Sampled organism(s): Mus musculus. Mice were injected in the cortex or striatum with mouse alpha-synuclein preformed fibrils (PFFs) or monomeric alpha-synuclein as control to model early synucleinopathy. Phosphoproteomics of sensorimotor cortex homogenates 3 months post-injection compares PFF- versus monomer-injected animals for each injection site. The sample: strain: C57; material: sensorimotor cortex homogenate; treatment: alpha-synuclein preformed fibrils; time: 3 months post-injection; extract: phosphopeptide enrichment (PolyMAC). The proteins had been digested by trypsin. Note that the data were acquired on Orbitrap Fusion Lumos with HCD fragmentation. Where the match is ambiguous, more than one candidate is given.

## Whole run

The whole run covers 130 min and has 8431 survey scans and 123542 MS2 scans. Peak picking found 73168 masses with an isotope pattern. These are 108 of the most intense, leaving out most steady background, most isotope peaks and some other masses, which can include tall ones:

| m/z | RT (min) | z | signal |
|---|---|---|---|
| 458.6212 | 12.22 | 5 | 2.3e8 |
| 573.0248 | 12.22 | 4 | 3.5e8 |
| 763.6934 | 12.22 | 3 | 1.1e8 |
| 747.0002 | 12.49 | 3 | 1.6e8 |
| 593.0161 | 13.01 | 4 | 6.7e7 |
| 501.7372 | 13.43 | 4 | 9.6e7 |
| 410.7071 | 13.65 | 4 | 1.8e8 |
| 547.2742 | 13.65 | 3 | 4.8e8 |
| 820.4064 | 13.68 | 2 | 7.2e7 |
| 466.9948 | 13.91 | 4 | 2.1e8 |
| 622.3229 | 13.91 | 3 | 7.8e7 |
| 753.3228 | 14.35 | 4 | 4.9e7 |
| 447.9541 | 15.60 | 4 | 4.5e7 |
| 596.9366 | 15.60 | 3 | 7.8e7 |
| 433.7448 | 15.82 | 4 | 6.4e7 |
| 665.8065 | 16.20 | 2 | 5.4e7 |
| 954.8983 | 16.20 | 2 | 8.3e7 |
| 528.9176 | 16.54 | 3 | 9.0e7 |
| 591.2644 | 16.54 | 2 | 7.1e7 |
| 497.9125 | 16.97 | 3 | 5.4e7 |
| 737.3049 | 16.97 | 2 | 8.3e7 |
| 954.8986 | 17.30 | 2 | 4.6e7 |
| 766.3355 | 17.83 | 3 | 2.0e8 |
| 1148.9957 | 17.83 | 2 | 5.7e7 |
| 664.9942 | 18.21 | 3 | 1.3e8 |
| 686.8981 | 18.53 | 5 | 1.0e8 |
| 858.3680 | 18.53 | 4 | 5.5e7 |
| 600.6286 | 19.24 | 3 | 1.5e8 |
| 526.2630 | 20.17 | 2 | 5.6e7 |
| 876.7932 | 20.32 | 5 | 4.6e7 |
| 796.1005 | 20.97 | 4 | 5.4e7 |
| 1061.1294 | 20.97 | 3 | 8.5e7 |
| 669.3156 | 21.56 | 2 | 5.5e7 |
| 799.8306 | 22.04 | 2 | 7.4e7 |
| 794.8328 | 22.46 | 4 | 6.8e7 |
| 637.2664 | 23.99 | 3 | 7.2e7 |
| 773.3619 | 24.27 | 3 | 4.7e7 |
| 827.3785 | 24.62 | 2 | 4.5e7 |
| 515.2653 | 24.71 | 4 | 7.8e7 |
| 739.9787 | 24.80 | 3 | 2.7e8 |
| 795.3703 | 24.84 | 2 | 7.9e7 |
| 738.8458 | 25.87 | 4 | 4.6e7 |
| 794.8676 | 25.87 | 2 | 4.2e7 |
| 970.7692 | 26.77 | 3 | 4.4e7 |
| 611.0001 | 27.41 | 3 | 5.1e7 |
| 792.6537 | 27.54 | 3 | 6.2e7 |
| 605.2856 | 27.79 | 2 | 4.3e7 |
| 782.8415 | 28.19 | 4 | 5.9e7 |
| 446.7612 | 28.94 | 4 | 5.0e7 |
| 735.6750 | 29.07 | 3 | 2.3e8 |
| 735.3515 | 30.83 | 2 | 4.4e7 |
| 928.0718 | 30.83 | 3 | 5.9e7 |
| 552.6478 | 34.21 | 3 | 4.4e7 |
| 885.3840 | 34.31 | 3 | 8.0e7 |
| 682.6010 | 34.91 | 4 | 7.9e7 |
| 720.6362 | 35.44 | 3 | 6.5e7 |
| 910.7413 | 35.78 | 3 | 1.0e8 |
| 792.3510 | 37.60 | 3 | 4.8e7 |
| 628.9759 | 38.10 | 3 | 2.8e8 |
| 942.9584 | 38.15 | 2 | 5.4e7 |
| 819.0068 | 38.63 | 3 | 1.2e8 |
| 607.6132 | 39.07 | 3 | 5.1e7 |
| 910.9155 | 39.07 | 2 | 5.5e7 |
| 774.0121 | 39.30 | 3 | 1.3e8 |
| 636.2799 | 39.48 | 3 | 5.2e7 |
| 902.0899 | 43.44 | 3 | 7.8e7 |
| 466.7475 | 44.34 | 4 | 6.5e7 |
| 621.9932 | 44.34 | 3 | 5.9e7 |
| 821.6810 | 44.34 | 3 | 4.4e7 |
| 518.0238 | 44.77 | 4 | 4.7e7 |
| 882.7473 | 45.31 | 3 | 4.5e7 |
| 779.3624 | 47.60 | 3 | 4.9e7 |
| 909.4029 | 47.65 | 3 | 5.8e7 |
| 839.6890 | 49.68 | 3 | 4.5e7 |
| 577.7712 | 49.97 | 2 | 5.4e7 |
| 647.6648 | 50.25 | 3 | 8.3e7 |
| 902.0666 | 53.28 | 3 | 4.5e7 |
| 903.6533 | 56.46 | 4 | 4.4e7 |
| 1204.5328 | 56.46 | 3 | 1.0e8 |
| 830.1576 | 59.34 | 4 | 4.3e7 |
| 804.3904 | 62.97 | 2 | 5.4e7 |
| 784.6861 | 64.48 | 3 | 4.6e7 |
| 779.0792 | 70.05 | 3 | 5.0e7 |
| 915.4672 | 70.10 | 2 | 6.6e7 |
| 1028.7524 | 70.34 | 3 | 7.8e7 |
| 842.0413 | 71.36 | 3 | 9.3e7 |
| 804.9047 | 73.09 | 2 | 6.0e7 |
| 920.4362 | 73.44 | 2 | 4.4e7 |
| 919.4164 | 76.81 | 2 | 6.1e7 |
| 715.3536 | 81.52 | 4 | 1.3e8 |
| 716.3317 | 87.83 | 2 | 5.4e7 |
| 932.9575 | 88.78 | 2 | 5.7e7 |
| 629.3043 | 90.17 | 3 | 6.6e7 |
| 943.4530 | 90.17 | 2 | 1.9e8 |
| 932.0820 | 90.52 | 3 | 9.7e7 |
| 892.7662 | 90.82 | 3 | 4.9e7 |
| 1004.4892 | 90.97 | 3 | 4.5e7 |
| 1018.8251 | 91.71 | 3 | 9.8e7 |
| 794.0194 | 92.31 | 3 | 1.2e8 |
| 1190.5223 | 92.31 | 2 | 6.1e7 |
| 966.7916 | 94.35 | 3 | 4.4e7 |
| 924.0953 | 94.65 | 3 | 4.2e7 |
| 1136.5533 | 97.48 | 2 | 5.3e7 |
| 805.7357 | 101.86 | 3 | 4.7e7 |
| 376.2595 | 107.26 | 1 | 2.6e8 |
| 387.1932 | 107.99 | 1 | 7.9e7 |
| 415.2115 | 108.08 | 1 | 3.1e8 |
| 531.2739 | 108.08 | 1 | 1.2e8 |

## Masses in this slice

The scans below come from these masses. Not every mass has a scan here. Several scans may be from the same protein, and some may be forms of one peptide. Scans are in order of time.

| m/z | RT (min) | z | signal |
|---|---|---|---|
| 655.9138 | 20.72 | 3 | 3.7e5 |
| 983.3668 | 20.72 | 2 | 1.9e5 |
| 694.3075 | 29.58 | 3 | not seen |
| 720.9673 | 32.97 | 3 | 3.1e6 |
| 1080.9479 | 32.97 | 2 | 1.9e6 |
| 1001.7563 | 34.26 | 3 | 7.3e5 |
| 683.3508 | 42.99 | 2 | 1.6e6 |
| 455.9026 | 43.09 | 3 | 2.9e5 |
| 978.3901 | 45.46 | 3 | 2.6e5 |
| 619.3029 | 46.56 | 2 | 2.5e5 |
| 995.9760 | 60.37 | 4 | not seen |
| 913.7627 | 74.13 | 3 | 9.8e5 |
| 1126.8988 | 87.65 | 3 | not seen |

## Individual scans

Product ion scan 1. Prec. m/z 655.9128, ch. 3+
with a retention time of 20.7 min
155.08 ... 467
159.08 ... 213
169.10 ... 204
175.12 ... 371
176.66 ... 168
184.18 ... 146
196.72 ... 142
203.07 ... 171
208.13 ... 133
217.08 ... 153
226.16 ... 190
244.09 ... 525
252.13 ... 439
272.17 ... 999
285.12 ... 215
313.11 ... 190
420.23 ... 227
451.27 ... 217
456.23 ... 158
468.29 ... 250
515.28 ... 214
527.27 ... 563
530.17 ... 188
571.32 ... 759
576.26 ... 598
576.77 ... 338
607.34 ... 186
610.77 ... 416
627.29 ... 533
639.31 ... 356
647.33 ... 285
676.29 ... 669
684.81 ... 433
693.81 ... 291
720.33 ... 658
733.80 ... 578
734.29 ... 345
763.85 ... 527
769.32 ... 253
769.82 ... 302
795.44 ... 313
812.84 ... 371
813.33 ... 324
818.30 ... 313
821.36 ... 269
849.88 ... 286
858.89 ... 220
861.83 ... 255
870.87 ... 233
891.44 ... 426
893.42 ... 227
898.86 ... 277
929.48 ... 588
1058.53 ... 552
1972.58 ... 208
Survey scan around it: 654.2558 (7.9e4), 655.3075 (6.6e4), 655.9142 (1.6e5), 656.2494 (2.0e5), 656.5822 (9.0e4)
Peak identities: 175.12 y1 | 244.09 b3 | 272.17 y2 | 313.11 b4-H2O | 527.27 y9-H3PO4++ | 571.32 y5 | 576.26 y9++ | 610.77 y10-H3PO4++ | 676.29 y11-H3PO4++ | 733.80 y12-H3PO4++ | 769.32 y13-H3PO4++ | 769.82 y13-H3PO4++ 13C | 861.83 y14++ | 898.86 y16-H3PO4++
Putative IDs:
- AGDSADMS(+79.97)PC(+57.02)RS(+79.97)PTTPR (98%)
Source protein: Ras-specific guanine nucleotide-releasing factor 2 (Rasgrf2, P70392)

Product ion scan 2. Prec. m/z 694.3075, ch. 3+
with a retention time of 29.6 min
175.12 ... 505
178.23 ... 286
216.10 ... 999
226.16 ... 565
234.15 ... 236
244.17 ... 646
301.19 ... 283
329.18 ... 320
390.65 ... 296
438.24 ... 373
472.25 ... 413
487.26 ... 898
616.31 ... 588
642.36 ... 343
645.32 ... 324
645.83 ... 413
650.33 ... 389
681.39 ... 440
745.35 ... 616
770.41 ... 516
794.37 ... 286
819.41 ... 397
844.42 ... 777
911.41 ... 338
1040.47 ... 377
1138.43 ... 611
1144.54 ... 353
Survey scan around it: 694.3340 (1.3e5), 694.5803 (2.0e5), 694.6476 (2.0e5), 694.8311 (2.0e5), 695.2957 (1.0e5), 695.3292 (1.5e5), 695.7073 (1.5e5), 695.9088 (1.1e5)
Peak identities: 175.12 y1 | 216.10 internal-QS | 472.25 y8++ | 487.26 y4 | 616.31 y5 | 745.35 y6 | 844.42 y7 | 911.41 b9-H3PO4 | 1040.47 b10-H3PO4 | 1138.43 b10
Putative IDs:
- AS(+79.97)RVPSSDEEVVEEPQSR (35%)
- ASRVPSS(+79.97)DEEVVEEPQSR (25%)
- ASRVPS(+79.97)SDEEVVEEPQSR (25%)
Source protein: 182 kDa tankyrase-1-binding protein (Tnks1bp1, P58871)

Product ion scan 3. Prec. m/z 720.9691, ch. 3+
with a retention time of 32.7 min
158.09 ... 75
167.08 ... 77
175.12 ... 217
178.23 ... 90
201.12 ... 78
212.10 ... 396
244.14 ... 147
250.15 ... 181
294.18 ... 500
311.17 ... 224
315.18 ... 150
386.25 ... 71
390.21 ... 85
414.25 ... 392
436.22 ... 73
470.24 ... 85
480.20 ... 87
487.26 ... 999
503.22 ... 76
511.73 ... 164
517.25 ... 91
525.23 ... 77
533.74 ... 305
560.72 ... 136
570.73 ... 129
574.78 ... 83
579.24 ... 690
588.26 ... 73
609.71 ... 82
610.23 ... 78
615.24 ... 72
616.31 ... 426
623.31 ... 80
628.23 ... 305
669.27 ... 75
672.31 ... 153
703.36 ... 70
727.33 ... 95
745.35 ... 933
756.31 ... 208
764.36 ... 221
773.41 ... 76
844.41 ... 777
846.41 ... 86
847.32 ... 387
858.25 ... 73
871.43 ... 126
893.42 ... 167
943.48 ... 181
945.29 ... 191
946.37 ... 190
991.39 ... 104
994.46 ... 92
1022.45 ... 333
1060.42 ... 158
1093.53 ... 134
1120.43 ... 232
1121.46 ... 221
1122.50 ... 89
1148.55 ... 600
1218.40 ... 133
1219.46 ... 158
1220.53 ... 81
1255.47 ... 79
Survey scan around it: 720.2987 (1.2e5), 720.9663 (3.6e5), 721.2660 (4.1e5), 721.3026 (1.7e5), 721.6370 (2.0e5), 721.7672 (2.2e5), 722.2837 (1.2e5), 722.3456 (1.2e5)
Peak identities: 158.09 b3++ | 175.12 y1 | 244.14 y4++ | 315.18 b3 | 386.25 a4 | 390.21 y3 | 414.25 b4 | 470.24 y4-NH3 | 487.26 y4 | 560.72 b10-H3PO4++ | 609.71 b10++ | 616.31 y5 | 727.33 y6-H2O | 745.35 y6 | 844.41 y7 | 943.48 y8 | 991.39 b9-H3PO4 | 1120.43 b10-H3PO4 | 1218.40 b10
Putative IDs:
- ASRVPS(+79.97)S(+79.97)DEEVVEEPQSR (98%)
Source protein: 182 kDa tankyrase-1-binding protein (Tnks1bp1, P58871)

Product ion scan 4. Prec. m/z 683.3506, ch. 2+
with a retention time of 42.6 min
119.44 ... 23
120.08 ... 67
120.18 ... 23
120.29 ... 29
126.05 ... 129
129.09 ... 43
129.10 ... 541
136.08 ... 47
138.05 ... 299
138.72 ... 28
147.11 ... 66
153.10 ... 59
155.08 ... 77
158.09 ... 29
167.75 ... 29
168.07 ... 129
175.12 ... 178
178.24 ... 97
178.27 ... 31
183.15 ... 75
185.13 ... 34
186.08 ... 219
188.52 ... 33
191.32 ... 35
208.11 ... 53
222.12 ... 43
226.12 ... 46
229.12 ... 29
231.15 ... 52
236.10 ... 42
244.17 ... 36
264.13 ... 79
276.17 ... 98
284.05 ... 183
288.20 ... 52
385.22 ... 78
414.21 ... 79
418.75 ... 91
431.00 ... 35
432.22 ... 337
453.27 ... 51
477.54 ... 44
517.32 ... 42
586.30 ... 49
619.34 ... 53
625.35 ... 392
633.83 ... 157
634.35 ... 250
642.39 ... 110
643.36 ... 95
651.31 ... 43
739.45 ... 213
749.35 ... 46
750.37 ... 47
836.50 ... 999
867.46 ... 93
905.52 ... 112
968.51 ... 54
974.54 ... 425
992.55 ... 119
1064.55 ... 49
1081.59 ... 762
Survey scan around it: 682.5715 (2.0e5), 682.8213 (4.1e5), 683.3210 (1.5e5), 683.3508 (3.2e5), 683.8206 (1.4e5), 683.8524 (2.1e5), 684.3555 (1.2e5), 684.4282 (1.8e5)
Peak identities: 120.08 immonium F | 158.09 y1-NH3 | 175.12 y1 | 276.17 b2 | 418.75 y8++ | 432.22 b4-H3PO4 | 453.27 y9-H3PO4++ | 642.39 y6 | 739.45 y7 | 836.50 y8 | 905.52 y9-H3PO4 | 992.55 y10-H3PO4
Putative IDs:
- KFSS(+79.97)PPPLAVSR (95%)
Source protein: Ras-specific guanine nucleotide-releasing factor 2 (Rasgrf2, P70392)

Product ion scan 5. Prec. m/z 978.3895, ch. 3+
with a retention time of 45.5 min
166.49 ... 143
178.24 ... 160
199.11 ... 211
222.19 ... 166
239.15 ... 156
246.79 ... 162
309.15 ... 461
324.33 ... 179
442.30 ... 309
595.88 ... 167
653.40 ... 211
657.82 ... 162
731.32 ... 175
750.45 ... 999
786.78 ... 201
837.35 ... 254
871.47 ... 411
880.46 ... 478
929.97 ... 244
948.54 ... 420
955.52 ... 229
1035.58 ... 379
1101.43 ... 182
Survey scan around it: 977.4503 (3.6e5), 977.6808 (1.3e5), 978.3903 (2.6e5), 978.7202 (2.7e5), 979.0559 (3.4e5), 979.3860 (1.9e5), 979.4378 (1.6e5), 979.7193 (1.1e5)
Peak identities: 239.15 b2-H2O | 309.15 internal-PPN | 442.30 y4 | 653.40 y6 | 750.45 y7 | 948.54 y9 | 1035.58 y10
Putative IDs:
- QKS(+79.97)NS(+79.97)QC(+57.02)DS(+79.97)HDEEISPTPPNPVVK (30%)
- QKS(+79.97)NSQC(+57.02)DS(+79.97)HDEEIS(+79.97)PTPPNPVVK (5%)
- QKSNS(+79.97)QC(+57.02)DS(+79.97)HDEEIS(+79.97)PTPPNPVVK (5%)
- QKS(+79.97)NS(+79.97)QC(+57.02)DSHDEEIS(+79.97)PTPPNPVVK (5%)
- another sequence or form (55%)
Source protein: cAMP-dependent protein kinase type I-beta regulatory subunit (Prkar1b, P12849), if the peptide is right

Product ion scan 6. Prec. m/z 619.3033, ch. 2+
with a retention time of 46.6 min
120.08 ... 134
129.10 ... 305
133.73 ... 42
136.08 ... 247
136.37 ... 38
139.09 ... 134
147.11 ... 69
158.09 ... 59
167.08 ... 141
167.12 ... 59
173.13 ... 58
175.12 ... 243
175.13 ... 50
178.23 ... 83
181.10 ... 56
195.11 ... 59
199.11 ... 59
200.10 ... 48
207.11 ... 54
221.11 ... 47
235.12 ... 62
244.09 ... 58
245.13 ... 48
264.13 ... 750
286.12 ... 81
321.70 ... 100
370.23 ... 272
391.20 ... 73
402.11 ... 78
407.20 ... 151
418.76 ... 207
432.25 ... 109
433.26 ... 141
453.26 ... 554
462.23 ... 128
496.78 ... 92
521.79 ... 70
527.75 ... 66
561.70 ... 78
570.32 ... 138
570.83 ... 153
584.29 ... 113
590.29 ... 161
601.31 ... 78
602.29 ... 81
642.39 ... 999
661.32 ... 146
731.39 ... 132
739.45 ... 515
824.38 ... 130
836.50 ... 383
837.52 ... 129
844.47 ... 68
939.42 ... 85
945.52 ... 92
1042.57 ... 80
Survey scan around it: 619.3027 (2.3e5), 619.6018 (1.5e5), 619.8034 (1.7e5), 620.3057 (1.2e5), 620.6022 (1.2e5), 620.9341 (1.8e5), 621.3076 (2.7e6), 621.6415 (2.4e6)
Against scan 4, this peptide measures about 128.09 Da lighter. Shared peaks include scan 4's y1, y6, y7, y8 and y8++.
Peak identities: 120.08 immonium F | 158.09 y1-NH3 | 167.12 internal-PP-CO | 175.12 y1 | 195.11 internal-PP | 207.11 a2 | 245.13 y2-NH3 | 321.70 y6++ | 370.23 y7++ | 402.11 b3 | 418.76 y8++ | 432.25 y4 | 453.26 y9-H3PO4++ | 496.78 y10-H3PO4++ | 570.32 prec-H3PO4++ | 642.39 y6 | 739.45 y7 | 836.50 y8
Putative IDs:
- FSS(+79.97)PPPLAVSR (95%)
Source protein: Ras-specific guanine nucleotide-releasing factor 2 (Rasgrf2, P70392)

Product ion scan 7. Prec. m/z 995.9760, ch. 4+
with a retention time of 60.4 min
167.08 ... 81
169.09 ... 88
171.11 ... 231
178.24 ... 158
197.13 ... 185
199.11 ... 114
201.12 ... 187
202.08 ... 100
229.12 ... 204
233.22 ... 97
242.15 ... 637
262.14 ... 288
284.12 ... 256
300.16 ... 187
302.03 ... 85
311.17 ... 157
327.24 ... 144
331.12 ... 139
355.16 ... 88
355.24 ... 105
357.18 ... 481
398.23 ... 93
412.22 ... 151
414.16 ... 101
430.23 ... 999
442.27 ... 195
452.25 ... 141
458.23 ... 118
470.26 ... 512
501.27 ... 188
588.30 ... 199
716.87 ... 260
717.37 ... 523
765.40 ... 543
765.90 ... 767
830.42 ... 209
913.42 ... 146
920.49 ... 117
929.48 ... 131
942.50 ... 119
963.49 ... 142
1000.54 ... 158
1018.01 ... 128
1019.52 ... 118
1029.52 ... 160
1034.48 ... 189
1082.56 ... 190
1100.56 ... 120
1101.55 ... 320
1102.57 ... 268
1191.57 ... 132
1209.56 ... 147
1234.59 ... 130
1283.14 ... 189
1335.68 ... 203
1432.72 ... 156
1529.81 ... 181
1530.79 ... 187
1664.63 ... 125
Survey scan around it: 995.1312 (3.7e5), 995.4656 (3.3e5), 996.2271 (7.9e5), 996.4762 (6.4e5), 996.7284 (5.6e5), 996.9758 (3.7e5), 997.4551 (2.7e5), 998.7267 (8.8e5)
Peak identities: 169.09 internal-PA | 171.11 b2 | 199.11 internal-PT | 201.12 internal-LD-CO | 202.08 internal-NS | 229.12 internal-LD | 242.15 b3 | 262.14 y2 | 284.12 internal-PAD | 300.16 internal-ALD | 327.24 a4 | 355.16 internal-APAD | 355.24 b4 | 357.18 internal-GALD | 412.22 y4-H2O | 430.23 y4 | 442.27 a5 | 452.25 b5-H2O | 470.26 b5 | 501.27 y5 | 588.30 y6 | 716.87 y14++ | 765.40 y15++ | 765.90 y15++ 13C | 830.42 y8 | 929.48 y9 | 963.49 y20-NH3++ | 1000.54 y10 | 1082.56 y22-NH3++ | 1209.56 y36+++ | 1335.68 y13 | 1432.72 y14 | 1529.81 y15
Putative IDs:
- IGALDLTNSSSSSS(+79.97)PTTTTHSPAASPPPHTAVLESAPADK (20%)
- IGALDLTNSSSSSSPTTTTHS(+79.97)PAASPPPHTAVLESAPADK (15%)
- IGALDLTNSSSSSSPTTTTHSPAAS(+79.97)PPPHTAVLESAPADK (5%)
- IGALDLTNS(+79.97)SSSSSPTTTTHSPAASPPPHTAVLESAPADK (5%)
- another sequence or form (55%)
Source protein: Ras-specific guanine nucleotide-releasing factor 2 (Rasgrf2, P70392), if the peptide is right

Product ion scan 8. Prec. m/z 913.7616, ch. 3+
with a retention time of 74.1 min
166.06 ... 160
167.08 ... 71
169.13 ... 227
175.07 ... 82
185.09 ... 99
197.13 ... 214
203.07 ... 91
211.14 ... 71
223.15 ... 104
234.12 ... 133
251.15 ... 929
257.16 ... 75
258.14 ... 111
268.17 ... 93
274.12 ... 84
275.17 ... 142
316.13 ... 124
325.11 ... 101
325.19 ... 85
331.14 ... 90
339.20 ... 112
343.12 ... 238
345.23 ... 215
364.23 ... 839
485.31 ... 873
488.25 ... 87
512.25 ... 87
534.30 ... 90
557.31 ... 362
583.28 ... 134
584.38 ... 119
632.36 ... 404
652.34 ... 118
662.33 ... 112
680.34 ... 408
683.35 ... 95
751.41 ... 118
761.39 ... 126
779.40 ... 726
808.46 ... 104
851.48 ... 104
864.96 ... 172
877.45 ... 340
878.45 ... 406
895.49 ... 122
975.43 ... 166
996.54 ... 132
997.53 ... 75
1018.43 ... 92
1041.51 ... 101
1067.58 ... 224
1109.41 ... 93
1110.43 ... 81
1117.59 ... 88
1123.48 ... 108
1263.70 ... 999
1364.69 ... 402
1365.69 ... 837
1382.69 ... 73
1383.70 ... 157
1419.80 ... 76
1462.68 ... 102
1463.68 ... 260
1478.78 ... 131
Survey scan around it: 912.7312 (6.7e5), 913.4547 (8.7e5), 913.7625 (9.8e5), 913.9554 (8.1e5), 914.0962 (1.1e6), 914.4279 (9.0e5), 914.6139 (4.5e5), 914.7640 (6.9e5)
Peak identities: 175.07 a2 | 203.07 b2 | 257.16 y2-H2O | 258.14 y2-NH3 | 268.17 internal-PVA | 275.17 y2 | 331.14 internal-C(+57.02)LG | 339.20 internal-PIQ | 343.12 b4-H3PO4 | 485.31 y4 | 534.30 y10++ | 584.38 y5 | 632.36 y12++ | 808.46 y7 | 895.49 y8 | 996.54 y9 | 1067.58 y10 | 1109.41 b11-H3PO4 | 1263.70 y12 | 1419.80 y14
Putative IDs:
- DSAS(+79.97)PSTSSFC(+57.02)LGVPVATSSHVPIQK (80%)
- another sequence or form (20%)
Source protein: Cullin-4B (Cul4b, A2A432), if the peptide is right

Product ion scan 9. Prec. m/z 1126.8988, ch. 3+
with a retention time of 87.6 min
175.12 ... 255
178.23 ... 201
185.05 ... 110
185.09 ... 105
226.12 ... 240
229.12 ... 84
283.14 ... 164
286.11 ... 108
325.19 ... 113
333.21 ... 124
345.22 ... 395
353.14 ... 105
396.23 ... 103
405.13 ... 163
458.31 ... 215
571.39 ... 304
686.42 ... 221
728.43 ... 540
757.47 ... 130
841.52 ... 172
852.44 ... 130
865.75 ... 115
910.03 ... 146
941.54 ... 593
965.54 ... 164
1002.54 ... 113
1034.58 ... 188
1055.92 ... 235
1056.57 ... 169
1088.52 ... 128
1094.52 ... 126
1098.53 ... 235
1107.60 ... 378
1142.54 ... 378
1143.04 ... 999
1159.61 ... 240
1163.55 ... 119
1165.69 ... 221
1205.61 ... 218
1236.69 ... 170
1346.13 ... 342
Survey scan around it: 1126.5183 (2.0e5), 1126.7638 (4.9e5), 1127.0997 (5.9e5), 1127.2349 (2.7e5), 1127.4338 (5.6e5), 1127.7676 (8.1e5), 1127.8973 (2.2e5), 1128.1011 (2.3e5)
Peak identities: none made
Putative IDs: none found

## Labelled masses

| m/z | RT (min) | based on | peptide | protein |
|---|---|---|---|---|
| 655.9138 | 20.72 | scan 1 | AGDSADMS(+79.97)PC(+57.02)RS(+79.97)PTTPR | Rasgrf2 |
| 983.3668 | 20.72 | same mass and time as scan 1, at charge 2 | AGDSADMS(+79.97)PC(+57.02)RS(+79.97)PTTPR | Rasgrf2 |
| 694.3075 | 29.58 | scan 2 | AS(+79.97)RVPSSDEEVVEEPQSR (site uncertain) | Tnks1bp1 |
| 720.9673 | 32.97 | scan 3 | ASRVPS(+79.97)S(+79.97)DEEVVEEPQSR | Tnks1bp1 |
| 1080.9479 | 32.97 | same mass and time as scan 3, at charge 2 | ASRVPS(+79.97)S(+79.97)DEEVVEEPQSR | Tnks1bp1 |
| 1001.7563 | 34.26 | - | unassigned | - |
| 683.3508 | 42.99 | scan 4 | KFSS(+79.97)PPPLAVSR | Rasgrf2 |
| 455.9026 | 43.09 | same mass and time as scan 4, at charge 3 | KFSS(+79.97)PPPLAVSR | Rasgrf2 |
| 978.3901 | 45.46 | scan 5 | QKS(+79.97)NS(+79.97)QC(+57.02)DS(+79.97)HDEEISPTPPNPVVK (only a guess) | Prkar1b, if the peptide is right |
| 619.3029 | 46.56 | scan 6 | FSS(+79.97)PPPLAVSR | Rasgrf2 |
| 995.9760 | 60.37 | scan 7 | IGALDLTNSSSSSS(+79.97)PTTTTHSPAASPPPHTAVLESAPADK (only a guess) | Rasgrf2, if the peptide is right |
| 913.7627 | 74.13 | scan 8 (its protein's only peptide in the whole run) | DSAS(+79.97)PSTSSFC(+57.02)LGVPVATSSHVPIQK (uncertain) | Cul4b, if the peptide is right (rests on one peptide) |
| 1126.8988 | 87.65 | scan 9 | unassigned | - |

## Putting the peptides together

- Scans 1, 4 and 6: 3 peptides of Ras-specific guanine nucleotide-releasing factor 2 (Rasgrf2, P70392). These scans cover residues 723-734 and 794-810 of its 1189 residues. Scan 7 may belong here too.